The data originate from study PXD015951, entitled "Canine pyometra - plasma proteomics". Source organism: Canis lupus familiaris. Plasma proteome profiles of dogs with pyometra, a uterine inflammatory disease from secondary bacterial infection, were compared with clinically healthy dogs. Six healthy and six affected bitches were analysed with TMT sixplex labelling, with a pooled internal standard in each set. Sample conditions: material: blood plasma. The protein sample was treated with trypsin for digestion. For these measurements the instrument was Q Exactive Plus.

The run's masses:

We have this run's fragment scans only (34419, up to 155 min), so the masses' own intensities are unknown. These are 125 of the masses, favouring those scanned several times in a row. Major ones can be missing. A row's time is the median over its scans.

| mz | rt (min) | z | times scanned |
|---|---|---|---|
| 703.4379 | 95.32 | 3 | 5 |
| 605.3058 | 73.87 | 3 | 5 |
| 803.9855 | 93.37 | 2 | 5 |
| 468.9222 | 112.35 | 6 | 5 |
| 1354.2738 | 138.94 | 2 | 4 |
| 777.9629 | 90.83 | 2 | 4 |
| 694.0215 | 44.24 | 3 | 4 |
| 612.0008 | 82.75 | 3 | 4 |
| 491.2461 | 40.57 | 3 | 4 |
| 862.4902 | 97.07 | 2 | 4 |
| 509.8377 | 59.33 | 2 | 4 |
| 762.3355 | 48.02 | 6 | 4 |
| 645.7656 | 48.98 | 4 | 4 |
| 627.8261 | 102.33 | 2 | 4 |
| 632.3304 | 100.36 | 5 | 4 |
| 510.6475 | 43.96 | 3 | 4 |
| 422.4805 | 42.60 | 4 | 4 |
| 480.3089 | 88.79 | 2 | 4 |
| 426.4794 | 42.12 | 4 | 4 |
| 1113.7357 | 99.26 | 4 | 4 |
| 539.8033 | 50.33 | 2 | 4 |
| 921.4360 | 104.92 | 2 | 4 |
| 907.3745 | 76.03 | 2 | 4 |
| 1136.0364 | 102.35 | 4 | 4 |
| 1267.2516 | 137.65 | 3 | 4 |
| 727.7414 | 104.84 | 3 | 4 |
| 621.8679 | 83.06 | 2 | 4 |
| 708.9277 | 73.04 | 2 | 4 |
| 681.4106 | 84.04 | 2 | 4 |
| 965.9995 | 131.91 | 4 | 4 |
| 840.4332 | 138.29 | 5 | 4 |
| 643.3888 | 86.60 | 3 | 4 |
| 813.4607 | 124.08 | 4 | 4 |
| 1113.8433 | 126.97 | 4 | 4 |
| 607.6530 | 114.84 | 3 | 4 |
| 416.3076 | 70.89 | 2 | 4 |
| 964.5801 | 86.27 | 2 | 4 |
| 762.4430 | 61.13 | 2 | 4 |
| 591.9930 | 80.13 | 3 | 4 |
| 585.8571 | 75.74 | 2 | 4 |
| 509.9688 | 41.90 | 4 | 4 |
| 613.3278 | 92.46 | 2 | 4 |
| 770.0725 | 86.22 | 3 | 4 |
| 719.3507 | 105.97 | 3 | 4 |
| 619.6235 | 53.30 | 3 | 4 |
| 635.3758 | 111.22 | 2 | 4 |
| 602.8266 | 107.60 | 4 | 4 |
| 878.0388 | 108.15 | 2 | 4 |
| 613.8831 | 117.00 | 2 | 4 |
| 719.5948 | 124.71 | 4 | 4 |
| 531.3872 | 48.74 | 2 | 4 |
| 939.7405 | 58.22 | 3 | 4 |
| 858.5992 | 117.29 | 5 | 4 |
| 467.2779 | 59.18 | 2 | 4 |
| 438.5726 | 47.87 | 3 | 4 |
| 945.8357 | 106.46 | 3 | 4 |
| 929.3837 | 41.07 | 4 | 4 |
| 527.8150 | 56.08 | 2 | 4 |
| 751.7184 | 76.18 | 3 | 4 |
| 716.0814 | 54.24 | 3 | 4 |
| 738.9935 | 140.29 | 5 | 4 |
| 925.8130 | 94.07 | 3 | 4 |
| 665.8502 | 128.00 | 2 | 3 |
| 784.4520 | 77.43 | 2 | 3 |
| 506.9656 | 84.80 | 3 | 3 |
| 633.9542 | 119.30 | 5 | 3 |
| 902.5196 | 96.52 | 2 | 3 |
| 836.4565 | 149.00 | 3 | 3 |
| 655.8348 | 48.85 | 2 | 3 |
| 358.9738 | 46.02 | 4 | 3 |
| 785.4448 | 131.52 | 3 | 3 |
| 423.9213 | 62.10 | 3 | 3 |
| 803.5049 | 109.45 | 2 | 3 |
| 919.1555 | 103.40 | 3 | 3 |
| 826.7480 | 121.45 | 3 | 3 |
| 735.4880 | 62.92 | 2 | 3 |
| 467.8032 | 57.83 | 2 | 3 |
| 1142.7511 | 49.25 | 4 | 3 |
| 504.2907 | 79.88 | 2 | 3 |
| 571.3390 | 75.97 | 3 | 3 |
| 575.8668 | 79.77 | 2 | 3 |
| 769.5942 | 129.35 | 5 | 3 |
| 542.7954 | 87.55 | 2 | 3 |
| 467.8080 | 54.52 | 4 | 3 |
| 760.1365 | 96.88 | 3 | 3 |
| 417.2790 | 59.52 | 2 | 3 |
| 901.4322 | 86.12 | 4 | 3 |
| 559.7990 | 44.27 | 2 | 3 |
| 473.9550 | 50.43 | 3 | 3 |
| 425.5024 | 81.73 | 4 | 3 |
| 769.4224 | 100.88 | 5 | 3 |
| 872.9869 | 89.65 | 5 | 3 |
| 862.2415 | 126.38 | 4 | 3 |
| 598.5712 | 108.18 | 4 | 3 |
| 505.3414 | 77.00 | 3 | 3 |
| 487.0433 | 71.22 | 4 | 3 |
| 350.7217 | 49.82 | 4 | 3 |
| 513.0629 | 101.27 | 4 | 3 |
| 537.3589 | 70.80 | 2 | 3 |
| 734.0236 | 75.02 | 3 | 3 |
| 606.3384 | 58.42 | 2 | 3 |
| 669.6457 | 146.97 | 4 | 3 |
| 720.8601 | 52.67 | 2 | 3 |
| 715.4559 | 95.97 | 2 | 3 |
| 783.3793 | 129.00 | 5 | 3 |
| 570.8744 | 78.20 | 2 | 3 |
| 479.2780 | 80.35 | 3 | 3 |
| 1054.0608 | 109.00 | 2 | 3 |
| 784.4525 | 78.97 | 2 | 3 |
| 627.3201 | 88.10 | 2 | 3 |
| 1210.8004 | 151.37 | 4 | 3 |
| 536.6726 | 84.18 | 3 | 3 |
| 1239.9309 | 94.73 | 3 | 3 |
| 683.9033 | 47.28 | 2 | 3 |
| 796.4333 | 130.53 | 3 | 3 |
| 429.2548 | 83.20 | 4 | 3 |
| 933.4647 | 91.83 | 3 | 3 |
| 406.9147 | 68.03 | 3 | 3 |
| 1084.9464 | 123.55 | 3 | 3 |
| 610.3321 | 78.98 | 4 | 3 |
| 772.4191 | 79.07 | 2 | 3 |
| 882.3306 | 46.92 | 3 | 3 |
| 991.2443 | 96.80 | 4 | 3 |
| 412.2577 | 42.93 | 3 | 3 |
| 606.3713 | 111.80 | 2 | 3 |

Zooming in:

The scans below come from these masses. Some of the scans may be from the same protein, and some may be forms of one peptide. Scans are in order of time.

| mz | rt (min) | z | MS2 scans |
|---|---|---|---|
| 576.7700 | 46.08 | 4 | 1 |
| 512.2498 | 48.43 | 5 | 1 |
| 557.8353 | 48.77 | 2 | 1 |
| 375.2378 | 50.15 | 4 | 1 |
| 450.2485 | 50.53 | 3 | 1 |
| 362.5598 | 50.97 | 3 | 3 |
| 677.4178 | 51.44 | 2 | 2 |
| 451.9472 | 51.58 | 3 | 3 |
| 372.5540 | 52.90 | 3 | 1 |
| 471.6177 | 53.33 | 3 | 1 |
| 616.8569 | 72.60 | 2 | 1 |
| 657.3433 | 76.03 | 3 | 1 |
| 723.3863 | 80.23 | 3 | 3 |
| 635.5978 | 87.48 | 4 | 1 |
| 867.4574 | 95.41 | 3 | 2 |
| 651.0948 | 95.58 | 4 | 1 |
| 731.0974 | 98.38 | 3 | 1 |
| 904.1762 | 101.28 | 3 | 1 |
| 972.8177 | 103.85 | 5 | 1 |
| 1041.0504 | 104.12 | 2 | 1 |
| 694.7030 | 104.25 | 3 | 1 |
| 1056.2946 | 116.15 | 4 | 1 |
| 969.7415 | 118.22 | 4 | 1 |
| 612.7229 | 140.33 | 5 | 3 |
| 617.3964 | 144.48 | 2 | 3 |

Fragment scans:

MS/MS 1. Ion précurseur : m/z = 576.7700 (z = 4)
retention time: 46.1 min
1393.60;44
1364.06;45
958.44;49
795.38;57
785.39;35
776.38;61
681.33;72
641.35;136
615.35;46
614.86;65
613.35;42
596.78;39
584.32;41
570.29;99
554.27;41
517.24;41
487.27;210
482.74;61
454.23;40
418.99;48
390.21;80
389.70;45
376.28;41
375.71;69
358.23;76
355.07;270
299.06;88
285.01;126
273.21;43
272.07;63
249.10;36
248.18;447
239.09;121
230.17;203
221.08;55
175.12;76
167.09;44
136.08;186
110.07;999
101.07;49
Interpreted peaks: 110.07 imm(H) | 487.27 b(3) | 230.17 intact tag | 136.08 imm(Y) | 641.35 b(5) | 390.21 y(3) | 358.23 b(2) | 175.12 y(1) | 681.33 y(5) | 482.74 b(8)^2 | 795.38 y(6) | 958.44 y(7) | 101.07 imm(Q) | 389.70 b(6)^2 | 613.35 a(5) | 584.32 b(4) | 454.23 b(7)^2
ID: (tmt)-GAEPGHEGSTGHYNQYSQR
Confidence in the match: 0.99
Protein: Fibronectin (FN1, Q28275)

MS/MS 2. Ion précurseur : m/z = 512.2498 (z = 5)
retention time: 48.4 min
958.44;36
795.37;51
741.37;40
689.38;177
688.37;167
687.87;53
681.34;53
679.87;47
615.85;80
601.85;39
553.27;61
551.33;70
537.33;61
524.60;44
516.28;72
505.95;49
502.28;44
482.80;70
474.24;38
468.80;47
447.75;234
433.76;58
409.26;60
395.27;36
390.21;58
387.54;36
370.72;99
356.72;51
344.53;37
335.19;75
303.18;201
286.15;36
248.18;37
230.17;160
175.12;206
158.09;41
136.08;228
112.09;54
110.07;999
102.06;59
Against scan 1, this peptide measures about 253.16 Da heavier. Shared peaks include scan 1's y(1), y(3), y(6) and y(7). Shifted by that mass, divided by the ion's charge: that scan's b(6)^2 to 516.28 (b(8)^2 here).
Interpreted peaks: 110.07 imm(H) | 447.75 b(7)^2 | 136.08 imm(Y) | 175.12 y(1) | 303.18 y(2) | 230.17 intact tag | 370.72 b(5)^2 | 516.28 b(8)^2 | 553.27 y(4) | 102.06 imm(E) | 390.21 y(3) | 112.09 imm(R-NH3) | 795.37 y(6) | 158.09 y(1)-NH3 | 344.53 b(8)^3 | 387.54 b(9)^3 | 286.15 y(2)-NH3 | 958.44 y(7)
ID: (tmt)-RPGAEPGHEGSTGHYNQYSQR
Confidence in the match: 0.99
Protein: Fibronectin (FN1, Q28275)

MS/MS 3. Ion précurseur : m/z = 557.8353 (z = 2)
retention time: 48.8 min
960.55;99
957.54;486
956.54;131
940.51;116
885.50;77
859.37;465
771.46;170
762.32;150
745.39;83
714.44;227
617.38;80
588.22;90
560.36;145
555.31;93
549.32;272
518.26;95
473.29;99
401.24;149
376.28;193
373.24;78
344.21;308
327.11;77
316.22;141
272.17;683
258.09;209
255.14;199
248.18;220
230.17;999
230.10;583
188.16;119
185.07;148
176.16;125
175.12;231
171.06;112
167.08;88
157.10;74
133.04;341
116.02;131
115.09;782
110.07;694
Interpreted peaks: 230.17 intact tag | 344.21 b(1) | 549.32 prec-NH3^2 | 714.44 y(5) | 376.28 y(1) | 771.46 y(6) | 401.24 b(2) | 560.36 y(3) | 316.22 a(1) | 555.31 b(4) | 617.38 y(4) | 373.24 a(2)
ID: (tmt)-NGPGPSK(tmt)
Confidence in the match: 0.98
Protein: Fibronectin (FN1, Q28275)

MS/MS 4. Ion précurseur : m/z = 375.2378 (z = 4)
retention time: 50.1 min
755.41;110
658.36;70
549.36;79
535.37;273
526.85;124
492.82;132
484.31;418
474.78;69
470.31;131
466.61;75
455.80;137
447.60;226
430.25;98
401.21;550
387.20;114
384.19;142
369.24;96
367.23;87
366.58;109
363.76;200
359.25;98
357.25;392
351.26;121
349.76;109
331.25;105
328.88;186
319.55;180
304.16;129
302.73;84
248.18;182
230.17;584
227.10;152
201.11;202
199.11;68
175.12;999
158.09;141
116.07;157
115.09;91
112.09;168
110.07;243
Interpreted peaks: 175.12 y(1) | 230.17 intact tag | 401.21 y(3) | 484.31 b(5)-NH3^2 | 201.11 y(3)^2 | 363.76 b(2)-NH3^2 | 328.88 b(5)^3 | 112.09 imm(R-NH3) | 227.10 internal PE | 384.19 y(3)-NH3 | 158.09 y(1)-NH3 | 455.80 b(4)-NH3^2 | 492.82 b(5)^2 | 304.16 y(2) | 755.41 y(7) | 366.58 b(6)^3 | 549.36 b(6)^2 | 658.36 y(6) | 199.11 internal PE-CO
ID: (tmt)-K(tmt)RPSGIPER
Confidence in the match: 0.99
Protein: Ig-like domain-containing protein (A0A8C0NTD1)

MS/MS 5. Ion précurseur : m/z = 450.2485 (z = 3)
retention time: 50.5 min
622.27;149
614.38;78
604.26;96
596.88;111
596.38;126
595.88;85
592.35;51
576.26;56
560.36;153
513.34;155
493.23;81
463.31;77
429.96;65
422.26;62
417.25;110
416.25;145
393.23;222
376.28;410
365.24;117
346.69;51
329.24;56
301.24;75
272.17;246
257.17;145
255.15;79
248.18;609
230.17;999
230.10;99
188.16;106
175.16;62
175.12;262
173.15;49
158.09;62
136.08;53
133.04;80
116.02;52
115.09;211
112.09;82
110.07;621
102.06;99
Interpreted peaks: none made
ID: no reliable match

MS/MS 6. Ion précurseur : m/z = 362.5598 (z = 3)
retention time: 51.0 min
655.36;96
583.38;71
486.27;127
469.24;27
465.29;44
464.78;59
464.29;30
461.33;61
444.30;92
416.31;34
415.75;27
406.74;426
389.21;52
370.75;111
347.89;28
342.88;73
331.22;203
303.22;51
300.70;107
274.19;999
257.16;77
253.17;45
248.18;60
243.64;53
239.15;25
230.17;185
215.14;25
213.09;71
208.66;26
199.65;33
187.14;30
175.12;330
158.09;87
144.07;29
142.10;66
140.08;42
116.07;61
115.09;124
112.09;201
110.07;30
Interpreted peaks: 274.19 y(2) | 406.74 b(5)^2 | 175.12 y(1) | 331.22 b(1) | 112.09 imm(R-NH3) | 230.17 intact tag | 486.27 y(4) | 300.70 b(3)^2 | 444.30 b(2) | 158.09 y(1)-NH3 | 257.16 y(2)-NH3 | 213.09 internal PD | 243.64 y(4)^2 | 389.21 y(3) | 303.22 a(1) | 416.31 a(2) | 469.24 y(4)-NH3
ID: (tmt)-TIRPDVR
Confidence in the match: 0.99
Protein: Fibronectin (FN1, Q28275)

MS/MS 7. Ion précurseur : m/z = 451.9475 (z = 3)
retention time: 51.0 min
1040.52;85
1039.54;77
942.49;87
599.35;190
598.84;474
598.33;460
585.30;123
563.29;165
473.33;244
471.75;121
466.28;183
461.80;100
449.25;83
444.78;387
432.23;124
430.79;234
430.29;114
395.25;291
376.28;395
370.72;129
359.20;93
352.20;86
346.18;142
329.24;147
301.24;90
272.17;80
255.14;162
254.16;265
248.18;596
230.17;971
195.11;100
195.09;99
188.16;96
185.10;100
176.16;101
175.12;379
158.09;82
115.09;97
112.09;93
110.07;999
Interpreted peaks: 230.17 intact tag | 444.78 b(4)^2 | 175.12 y(1) | 395.25 b(3)^2 | 254.16 y(2)-H2O | 466.28 y(4) | 255.14 y(2)-NH3 | 432.23 b(2) | 461.80 y(6)^2 | 112.09 imm(R-NH3) | 352.20 y(3)-NH3 | 449.25 y(4)-NH3 | 158.09 y(1)-NH3 | 272.17 y(2)
ID: (tmt)-SDK(tmt)VPPPR
Confidence in the match: 0.99
Protein: Fibronectin (FN1, Q28275)

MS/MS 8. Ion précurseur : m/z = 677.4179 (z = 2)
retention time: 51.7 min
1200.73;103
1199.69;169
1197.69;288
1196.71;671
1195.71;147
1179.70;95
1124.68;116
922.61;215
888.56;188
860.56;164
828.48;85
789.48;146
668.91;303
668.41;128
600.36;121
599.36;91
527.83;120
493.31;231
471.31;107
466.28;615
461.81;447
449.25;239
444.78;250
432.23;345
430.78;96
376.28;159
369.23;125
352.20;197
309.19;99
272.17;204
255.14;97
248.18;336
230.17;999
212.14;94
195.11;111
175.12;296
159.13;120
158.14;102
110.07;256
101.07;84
The same neutral mass as scan 7, at another charge. Shared peaks include that scan's b(2), b(4)^2, y(1), y(2), y(4) and y(6)^2.
Interpreted peaks: 230.17 intact tag | 466.28 y(4) | 461.81 y(6)^2 | 432.23 b(2) | 668.91 prec-NH3^2 | 175.12 y(1) | 444.78 b(4)^2 | 449.25 y(4)-NH3 | 493.31 b(5)^2 | 922.61 y(6) | 272.17 y(2) | 352.20 y(3)-NH3 | 888.56 b(4) | 789.48 b(3) | 668.41 prec-H2O^2 | 369.23 y(3) | 195.11 internal PP | 255.14 y(2)-NH3
ID: (tmt)-SDK(tmt)VPPPR
Confidence in the match: 0.99
Protein: Fibronectin (FN1, Q28275)

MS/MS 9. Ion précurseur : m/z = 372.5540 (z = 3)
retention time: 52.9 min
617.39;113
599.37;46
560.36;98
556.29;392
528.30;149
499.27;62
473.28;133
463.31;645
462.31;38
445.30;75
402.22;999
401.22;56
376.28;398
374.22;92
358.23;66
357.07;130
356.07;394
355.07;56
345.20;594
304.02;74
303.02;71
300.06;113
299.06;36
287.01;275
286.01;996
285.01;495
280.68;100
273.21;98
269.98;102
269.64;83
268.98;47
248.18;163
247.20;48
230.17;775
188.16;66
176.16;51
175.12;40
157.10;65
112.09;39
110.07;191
Compared with scan 3, this peptide measures about 0.98 Da heavier. Recurring here: scan 3's y(1), y(3) and y(4). Moved by the same mass: scan 3's b(1) to 345.20, b(2) to 402.22, b(4) to 556.29.
Interpreted peaks: 402.22 b(2) | 230.17 intact tag | 463.31 y(2) | 345.20 b(1) | 376.28 y(1) | 556.29 b(4) | 528.30 a(4) | 617.39 y(4) | 280.68 y(3)^2 | 560.36 y(3) | 374.22 a(2) | 445.30 y(2)-H2O | 499.27 b(3) | 599.37 y(4)-H2O
ID: (tmt)-N(deam)GPGPSK(tmt)
Confidence in the match: 0.99
Protein: Fibronectin (FN1, Q28275)

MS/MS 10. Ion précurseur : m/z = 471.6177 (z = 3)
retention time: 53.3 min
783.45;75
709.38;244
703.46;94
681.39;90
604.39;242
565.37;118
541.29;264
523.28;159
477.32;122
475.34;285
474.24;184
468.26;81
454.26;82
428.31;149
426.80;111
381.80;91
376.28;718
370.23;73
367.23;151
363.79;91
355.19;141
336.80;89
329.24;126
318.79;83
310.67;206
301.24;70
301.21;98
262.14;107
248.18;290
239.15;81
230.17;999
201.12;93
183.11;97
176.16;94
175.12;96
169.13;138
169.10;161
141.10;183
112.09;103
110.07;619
Interpreted peaks: 230.17 intact tag | 376.28 y(1) | 110.07 imm(H) | 475.34 y(2) | 541.29 b(3) | 709.38 b(5) | 604.39 y(3) | 310.67 b(4)-H2O^2 | 141.10 internal PA-CO | 169.10 internal PA | 523.28 b(3)-H2O | 367.23 b(1) | 355.19 b(5)^2 | 262.14 b(3)-H2O^2 | 703.46 y(4) | 681.39 a(5) | 454.26 b(2)
ID: (tmt)-HSSPAVEVK(tmt) via the M+1 peak
Confidence in the match: 0.90
Protein: Pregnancy zone protein-like (LOC611458, A0A8C0NZB9)

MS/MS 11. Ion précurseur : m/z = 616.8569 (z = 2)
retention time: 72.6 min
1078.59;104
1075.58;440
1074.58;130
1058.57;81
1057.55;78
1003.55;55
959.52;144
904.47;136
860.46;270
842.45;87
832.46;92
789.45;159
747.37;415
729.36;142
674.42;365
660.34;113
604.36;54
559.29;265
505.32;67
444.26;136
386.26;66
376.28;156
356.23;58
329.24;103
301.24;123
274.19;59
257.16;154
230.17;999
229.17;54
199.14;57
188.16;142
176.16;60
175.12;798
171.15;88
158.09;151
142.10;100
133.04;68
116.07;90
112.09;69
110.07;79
Interpreted peaks: 230.17 intact tag | 175.12 y(1) | 747.37 b(5) | 674.42 y(6) | 860.46 b(6) | 559.29 b(3) | 789.45 y(7) | 257.16 y(2)-NH3 | 158.09 y(1)-NH3 | 959.52 b(7) | 729.36 b(5)-H2O | 904.47 y(8) | 444.26 b(2) | 301.24 a(1) | 660.34 b(4) | 329.24 b(1) | 832.46 a(6) | 171.15 internal VV-CO | 842.45 b(6)-H2O | 112.09 imm(R-NH3) | 274.19 y(2) | 356.23 y(3)-NH3 | 199.14 internal VV
ID: (tmt)-VDDTSIVVR
Confidence in the match: 0.99
Protein: Fibronectin (FN1, Q28275)

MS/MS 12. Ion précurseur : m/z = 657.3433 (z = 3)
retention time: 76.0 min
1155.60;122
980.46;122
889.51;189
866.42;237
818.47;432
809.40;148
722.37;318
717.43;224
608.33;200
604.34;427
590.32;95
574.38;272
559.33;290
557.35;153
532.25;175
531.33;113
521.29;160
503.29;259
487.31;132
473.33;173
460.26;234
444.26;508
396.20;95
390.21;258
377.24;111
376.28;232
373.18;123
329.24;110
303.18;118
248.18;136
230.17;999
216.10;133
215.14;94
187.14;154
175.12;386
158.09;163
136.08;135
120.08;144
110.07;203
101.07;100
Interpreted peaks: 230.17 intact tag | 818.47 y(8) | 604.34 y(6) | 175.12 y(1) | 722.37 b(5) | 503.29 y(5) | 390.21 y(4) | 866.42 b(7) | 717.43 y(7) | 608.33 b(4) | 889.51 y(9) | 158.09 y(1)-NH3 | 521.29 b(3) | 187.14 internal TL-CO | 809.40 b(6) | 120.08 imm(F) | 216.10 internal NT | 373.18 y(4)-NH3 | 980.46 b(8) | 303.18 y(3) | 377.24 b(1) | 590.32 b(4)-H2O | 215.14 internal TL
ID: (tmt)-FSGSNSGNTATLTISGAR
Confidence in the match: 0.99
Protein: Ig-like domain-containing protein (A0A8C0NTD1)

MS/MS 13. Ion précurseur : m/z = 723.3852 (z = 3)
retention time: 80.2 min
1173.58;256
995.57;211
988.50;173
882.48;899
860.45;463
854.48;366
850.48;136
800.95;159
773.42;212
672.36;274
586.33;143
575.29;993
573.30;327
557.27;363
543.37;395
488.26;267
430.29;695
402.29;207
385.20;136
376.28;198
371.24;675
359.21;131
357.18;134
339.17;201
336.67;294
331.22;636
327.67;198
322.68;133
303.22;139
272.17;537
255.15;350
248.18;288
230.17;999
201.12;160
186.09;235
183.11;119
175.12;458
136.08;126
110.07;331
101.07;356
Interpreted peaks: 230.17 intact tag | 575.29 b(3) | 882.48 b(6) | 371.24 y(3) | 331.22 a(1) | 272.17 y(2) | 860.45 y(8) | 175.12 y(1) | 854.48 a(6) | 557.27 b(3)-H2O | 101.07 imm(Q) | 255.15 y(2)-NH3 | 573.30 y(5) | 672.36 y(6) | 488.26 b(2) | 1173.58 y(11) | 186.09 internal GQ | 773.42 y(7) | 995.57 b(7) | 988.50 y(9) | 201.12 internal TV | 359.21 b(1) | 183.11 internal TV-H2O
ID: (tmt)-EESPPLIGQQSTVSDVPR
Confidence in the match: 0.99
Protein: a variant or close relative of Fibronectin (FN1, Q28275)

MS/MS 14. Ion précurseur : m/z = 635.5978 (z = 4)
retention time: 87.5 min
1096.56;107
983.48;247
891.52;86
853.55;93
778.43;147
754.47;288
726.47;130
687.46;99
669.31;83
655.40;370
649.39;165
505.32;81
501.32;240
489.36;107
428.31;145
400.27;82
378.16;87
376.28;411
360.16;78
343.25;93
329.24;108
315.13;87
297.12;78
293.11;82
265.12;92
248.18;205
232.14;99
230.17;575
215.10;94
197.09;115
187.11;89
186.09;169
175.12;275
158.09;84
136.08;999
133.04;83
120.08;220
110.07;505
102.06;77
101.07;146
Interpreted peaks: 136.08 imm(Y) | 230.17 intact tag | 110.07 imm(H) | 655.40 b(5) | 754.47 b(6) | 175.12 y(1) | 983.48 y(8) | 501.32 b(3) | 186.09 internal GQ | 101.07 imm(Q) | 726.47 a(6) | 1096.56 y(9) | 265.12 internal YE-CO | 187.11 internal SV | 315.13 internal EGQ | 158.09 y(1)-NH3 | 400.27 b(2) | 293.11 internal YE | 297.12 internal EGQ-H2O | 102.06 imm(E)
ID: (tmt)-GLTPGVVYEGQLISVQHYGHR
Confidence in the match: 0.90
Protein: Fibronectin (FN1, Q28275)

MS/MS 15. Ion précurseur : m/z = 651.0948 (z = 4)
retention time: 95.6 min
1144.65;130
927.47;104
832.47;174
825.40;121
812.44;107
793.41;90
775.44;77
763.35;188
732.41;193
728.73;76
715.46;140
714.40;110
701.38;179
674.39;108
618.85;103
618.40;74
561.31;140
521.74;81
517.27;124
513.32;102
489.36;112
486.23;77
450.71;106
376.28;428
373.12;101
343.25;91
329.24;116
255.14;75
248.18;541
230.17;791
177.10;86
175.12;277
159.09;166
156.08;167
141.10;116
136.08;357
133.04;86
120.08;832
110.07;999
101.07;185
Interpreted peaks: 120.08 imm(F) | 230.17 intact tag | 175.12 y(1) | 101.07 imm(Q) | 832.47 b(6) | 561.31 b(3) | 674.39 b(4) | 812.44 y(7) | 927.47 y(8) | 513.32 y(4) | 775.44 b(5)
ID: (tmt)-TETITGFQVDAIPAN(deam)GQNPIQR via the M+1 peak
Confidence in the match: 0.65
Protein: Fibronectin (FN1, Q28275), if the peptide is right

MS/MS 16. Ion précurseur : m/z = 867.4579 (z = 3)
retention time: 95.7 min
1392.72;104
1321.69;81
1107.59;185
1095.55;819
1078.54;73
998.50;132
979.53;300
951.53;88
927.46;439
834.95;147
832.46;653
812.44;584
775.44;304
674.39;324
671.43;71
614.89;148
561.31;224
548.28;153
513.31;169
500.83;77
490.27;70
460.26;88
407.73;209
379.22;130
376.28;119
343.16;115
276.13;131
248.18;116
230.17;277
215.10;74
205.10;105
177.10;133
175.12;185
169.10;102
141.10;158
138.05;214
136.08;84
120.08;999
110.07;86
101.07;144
Interpreted peaks: 120.08 imm(F) | 1095.55 y(10) | 832.46 b(6) | 812.44 y(7) | 927.46 y(8) | 674.39 b(4) | 775.44 b(5) | 979.53 b(7) | 230.17 intact tag | 561.31 b(3) | 1107.59 b(8) | 175.12 y(1) | 513.31 y(4) | 141.10 internal PA-CO | 548.28 y(10)^2 | 101.07 imm(Q) | 177.10 internal GF-CO | 998.50 y(9) | 276.13 internal FQ | 343.16 internal QVD | 205.10 internal GF | 1392.72 b(11) | 169.10 internal PA | 951.53 a(7) | 460.26 b(2) | 1321.69 b(10) | 215.10 internal VD
ID: (tmt)-TETITGFQVDAIPAN(deam)GQNPIQR
Confidence in the match: 0.99
Protein: Fibronectin (FN1, Q28275)

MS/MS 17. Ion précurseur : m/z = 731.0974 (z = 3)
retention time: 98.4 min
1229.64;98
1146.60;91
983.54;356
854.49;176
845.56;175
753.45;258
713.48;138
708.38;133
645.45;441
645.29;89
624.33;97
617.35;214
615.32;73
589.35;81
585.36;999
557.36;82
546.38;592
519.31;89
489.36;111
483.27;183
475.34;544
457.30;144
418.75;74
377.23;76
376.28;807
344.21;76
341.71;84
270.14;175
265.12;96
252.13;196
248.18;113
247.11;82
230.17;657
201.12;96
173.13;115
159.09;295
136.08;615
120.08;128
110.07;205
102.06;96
Interpreted peaks: 585.36 b(3) | 376.28 y(1) | 230.17 intact tag | 136.08 imm(Y) | 546.38 y(3) | 475.34 y(2) | 645.45 y(4) | 983.54 b(7) | 753.45 b(5) | 252.13 internal PAT-H2O | 854.49 b(6) | 270.14 internal PAT | 845.56 y(6) | 457.30 b(2) | 173.13 internal TV-CO | 1229.64 b(9)-H2O | 265.12 internal YT | 201.12 internal TV | 102.06 imm(E) | 1146.60 b(8) | 247.11 internal YT-H2O | 557.36 a(3) | 344.21 b(1)
ID: (tmt)-NLQPATEYTVSLVAVK(tmt)
Confidence in the match: 0.99
Protein: Fibronectin (FN1, Q28275)

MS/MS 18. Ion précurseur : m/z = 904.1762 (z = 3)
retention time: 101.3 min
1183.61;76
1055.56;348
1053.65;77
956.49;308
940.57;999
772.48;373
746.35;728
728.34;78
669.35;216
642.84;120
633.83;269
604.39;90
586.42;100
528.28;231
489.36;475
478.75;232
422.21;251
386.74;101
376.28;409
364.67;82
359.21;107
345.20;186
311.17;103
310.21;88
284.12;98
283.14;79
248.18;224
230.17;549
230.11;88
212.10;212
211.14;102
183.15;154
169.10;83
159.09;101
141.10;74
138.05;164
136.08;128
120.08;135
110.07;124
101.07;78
Interpreted peaks: 940.57 y(7) | 746.35 b(5) | 230.17 intact tag | 489.36 y(2) | 376.28 y(1) | 772.48 y(5) | 1055.56 b(8) | 956.49 b(7) | 212.10 internal QT-H2O | 345.20 b(1) | 183.15 internal PL-CO | 211.14 internal PL | 386.74 y(5)^2 | 284.12 internal PAD | 604.39 y(3) | 230.11 internal QT | 310.21 internal PLV | 169.10 internal PA | 101.07 imm(Q) | 728.34 b(5)-H2O | 1053.65 y(8) | 1183.61 b(9) | 141.10 internal PA-CO
ID: (tmt)-N(deam)GESQPLVQTAVTTIPAPADLK(tmt) via the M+1 peak
Confidence in the match: 0.85
Protein: Fibronectin (FN1, Q28275)

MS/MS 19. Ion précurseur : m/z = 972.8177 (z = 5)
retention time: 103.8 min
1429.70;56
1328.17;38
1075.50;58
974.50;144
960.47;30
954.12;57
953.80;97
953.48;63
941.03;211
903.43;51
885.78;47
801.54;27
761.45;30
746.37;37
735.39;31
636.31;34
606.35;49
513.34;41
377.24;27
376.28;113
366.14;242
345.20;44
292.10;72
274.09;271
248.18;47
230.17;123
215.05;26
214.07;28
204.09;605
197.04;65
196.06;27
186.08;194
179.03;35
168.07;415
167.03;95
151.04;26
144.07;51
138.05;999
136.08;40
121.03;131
Interpreted peaks: 138.05 HexNAc fragment | 204.09 HexNAc | 168.07 HexNAc-2H2O | 274.09 NeuAc-H2O | 366.14 HexHexNAc | 186.08 HexNAc-H2O | 230.17 intact tag | 376.28 y(1) | 292.10 NeuAc | 953.48 Y1^3 | 1075.50 b(7) | 1429.70 Y1^2 | 144.07 HexNAc fragment | 885.78 Y0^3 | 345.20 b(1) | 513.34 y(2) | 136.08 imm(Y) | 1328.17 Y0^2 | 746.37 b(4) | 761.45 y(4) | 960.47 b(6)
ID: (tmt)-DQC(cam)IVDDITYNVN(HexNAc4Hex5NeuAc2)DTFHK(tmt)
Confidence in the match: 0.90
Protein: Fibronectin (FN1, Q28275)

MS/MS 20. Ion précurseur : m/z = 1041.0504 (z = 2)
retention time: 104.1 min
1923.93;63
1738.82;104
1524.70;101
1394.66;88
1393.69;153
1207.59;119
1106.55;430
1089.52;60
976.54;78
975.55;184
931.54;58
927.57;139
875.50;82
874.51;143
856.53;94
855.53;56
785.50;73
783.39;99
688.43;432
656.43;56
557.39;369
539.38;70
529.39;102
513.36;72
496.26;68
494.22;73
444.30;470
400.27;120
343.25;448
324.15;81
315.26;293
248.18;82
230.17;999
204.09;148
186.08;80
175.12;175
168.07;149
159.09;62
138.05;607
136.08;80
Interpreted peaks: 230.17 intact tag | 444.30 b(2) | 343.25 b(1) | 688.43 b(4) | 1106.55 y(10) | 557.39 b(3) | 315.26 a(1) | 975.55 b(6) | 175.12 y(1) | 1393.69 y(12) | 874.51 b(5) | 1207.59 y(11) | 529.39 a(3) | 1524.70 y(13) | 783.39 y(7) | 324.15 internal PPE | 136.08 imm(Y) | 539.38 b(3)-H2O | 496.26 y(4) | 159.09 imm(W) | 1089.52 y(10)-NH3
ID: (tmt)-ITIMWTPPESTVTGYR
Confidence in the match: 0.99
Protein: Fibronectin (FN1, Q28275)

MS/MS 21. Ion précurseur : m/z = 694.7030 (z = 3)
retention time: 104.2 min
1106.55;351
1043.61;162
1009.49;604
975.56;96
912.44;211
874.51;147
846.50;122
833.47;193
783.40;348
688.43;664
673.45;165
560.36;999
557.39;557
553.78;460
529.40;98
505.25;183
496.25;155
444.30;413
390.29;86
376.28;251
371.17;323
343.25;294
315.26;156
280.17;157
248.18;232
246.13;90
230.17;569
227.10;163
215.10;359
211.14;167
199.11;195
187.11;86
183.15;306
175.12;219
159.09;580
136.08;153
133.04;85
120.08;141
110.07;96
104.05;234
Interpreted peaks: 688.43 b(4) | 1009.49 y(9) | 159.09 imm(W) | 230.17 intact tag | 557.39 b(3) | 553.78 y(10)^2 | 444.30 b(2) | 1106.55 y(10) | 783.40 y(7) | 343.25 b(1) | 104.05 imm(M) | 175.12 y(1) | 912.44 y(8) | 199.11 internal TP | 505.25 y(9)^2 | 227.10 internal PE | 315.26 a(1) | 496.25 y(4) | 136.08 imm(Y) | 874.51 b(5) | 529.40 a(3) | 975.56 b(6)
ID: (tmt)-ITIMWTPPESTVTGYR via the M+1 peak
Confidence in the match: 0.99
Protein: Fibronectin (FN1, Q28275)

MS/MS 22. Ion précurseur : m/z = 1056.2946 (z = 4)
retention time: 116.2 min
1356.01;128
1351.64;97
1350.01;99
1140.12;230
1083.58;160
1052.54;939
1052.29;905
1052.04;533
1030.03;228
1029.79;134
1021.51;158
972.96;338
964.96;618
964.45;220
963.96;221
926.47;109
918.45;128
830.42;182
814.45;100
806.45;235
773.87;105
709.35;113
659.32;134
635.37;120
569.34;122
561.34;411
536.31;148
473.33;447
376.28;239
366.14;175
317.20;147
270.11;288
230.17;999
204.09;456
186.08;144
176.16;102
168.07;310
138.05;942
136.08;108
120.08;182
Interpreted peaks: none made
ID: none found

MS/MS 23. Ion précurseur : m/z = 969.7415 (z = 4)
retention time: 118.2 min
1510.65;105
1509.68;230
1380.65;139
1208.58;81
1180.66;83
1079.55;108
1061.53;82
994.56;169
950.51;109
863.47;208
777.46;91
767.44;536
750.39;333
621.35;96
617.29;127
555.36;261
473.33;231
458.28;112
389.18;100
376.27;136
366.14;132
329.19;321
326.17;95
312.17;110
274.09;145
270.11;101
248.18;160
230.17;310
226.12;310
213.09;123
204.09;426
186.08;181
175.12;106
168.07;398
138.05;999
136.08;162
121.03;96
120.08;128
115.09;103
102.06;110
Interpreted peaks: 767.44 y(7) | 750.39 b(4) | 329.19 y(3) | 226.12 internal PQ | 230.17 intact tag | 555.36 y(5) | 1509.68 b(11) | 863.47 b(5) | 994.56 y(9) | 136.08 imm(Y) | 1380.65 b(10) | 617.29 internal PQYLD | 213.09 internal PD | 458.28 b(2) | 102.06 imm(E) | 312.17 y(3)-NH3 | 950.51 b(6) | 1079.55 b(7) | 175.12 y(1) | 389.18 internal PQY | 621.35 b(3) | 326.17 internal DLP | 1180.66 y(11) | 1061.53 b(7)-H2O | 1208.58 b(8)
ID: (tmt)-VEYELSEEGDEPQYLDLPSTATSVNIPDLLPGR
Confidence in the match: 0.90
Protein: Fibronectin (FN1, Q28275)

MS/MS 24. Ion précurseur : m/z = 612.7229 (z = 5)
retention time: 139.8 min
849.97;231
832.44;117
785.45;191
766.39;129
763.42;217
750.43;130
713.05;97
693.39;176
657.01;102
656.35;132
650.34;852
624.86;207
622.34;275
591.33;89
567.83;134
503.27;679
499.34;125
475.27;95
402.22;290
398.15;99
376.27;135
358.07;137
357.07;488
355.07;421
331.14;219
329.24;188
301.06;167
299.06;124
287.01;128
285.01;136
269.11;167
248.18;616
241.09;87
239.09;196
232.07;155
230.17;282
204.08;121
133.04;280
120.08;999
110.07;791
Interpreted peaks: none made
ID: no peptide assigned

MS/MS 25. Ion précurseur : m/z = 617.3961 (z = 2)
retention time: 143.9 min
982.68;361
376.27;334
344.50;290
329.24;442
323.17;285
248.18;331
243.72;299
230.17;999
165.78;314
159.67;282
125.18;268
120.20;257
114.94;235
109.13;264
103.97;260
Interpreted peaks: none made
ID: unassigned

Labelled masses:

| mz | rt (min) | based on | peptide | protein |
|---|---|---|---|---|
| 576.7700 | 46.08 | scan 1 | (tmt)-GAEPGHEGSTGHYNQYSQR | FN1 |
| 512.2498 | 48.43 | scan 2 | (tmt)-RPGAEPGHEGSTGHYNQYSQR | FN1 |
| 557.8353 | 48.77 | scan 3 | (tmt)-NGPGPSK(tmt) | FN1 |
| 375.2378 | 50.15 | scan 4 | (tmt)-K(tmt)RPSGIPER | Ig-like domain-containing protein (A0A8C0NTD1) |
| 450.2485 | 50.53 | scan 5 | no label | - |
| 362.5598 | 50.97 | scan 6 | (tmt)-TIRPDVR | FN1 |
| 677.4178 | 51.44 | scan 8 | (tmt)-SDK(tmt)VPPPR | FN1 |
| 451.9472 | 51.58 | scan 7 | (tmt)-SDK(tmt)VPPPR | FN1 |
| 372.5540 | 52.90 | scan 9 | (tmt)-N(deam)GPGPSK(tmt) | FN1 |
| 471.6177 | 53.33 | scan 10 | (tmt)-HSSPAVEVK(tmt) via the M+1 peak | Pregnancy zone protein-like (A0A8C0NZB9) |
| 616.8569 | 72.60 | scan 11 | (tmt)-VDDTSIVVR | FN1 |
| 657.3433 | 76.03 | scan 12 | (tmt)-FSGSNSGNTATLTISGAR | Ig-like domain-containing protein (A0A8C0NTD1) |
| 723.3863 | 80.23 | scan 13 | (tmt)-EESPPLIGQQSTVSDVPR | a variant or close relative of FN1 |
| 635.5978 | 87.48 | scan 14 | (tmt)-GLTPGVVYEGQLISVQHYGHR | FN1 |
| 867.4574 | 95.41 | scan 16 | (tmt)-TETITGFQVDAIPAN(deam)GQNPIQR | FN1 |
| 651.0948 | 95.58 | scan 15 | (tmt)-TETITGFQVDAIPAN(deam)GQNPIQR via the M+1 peak (uncertain) | FN1, if the peptide is right |
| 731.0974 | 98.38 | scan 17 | (tmt)-NLQPATEYTVSLVAVK(tmt) | FN1 |
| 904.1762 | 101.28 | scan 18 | (tmt)-N(deam)GESQPLVQTAVTTIPAPADLK(tmt) via the M+1 peak | FN1 |
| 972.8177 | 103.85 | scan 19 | (tmt)-DQC(cam)IVDDITYNVN(HexNAc4Hex5NeuAc2)DTFHK(tmt) | FN1 |
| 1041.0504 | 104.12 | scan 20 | (tmt)-ITIMWTPPESTVTGYR | FN1 |
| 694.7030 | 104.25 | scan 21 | (tmt)-ITIMWTPPESTVTGYR via the M+1 peak | FN1 |
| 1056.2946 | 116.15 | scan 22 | no label | - |
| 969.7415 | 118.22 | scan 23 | (tmt)-VEYELSEEGDEPQYLDLPSTATSVNIPDLLPGR | FN1 |
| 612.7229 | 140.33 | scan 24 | no label | - |
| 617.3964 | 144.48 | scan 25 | no label | - |

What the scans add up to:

- Scans 1, 2, 3, 6, 7, 8, 9, 11, 13, 14, 16, 17, 18, 19, 20, 21 and 23: 14 peptides of Fibronectin (FN1, Q28275) or of its close relatives. Scan 15 may belong here too.
- Scans 4 and 12: 2 peptides of Ig-like domain-containing protein (A0A8C0NTD1). These scans cover residues 75-101 of its 159 residues.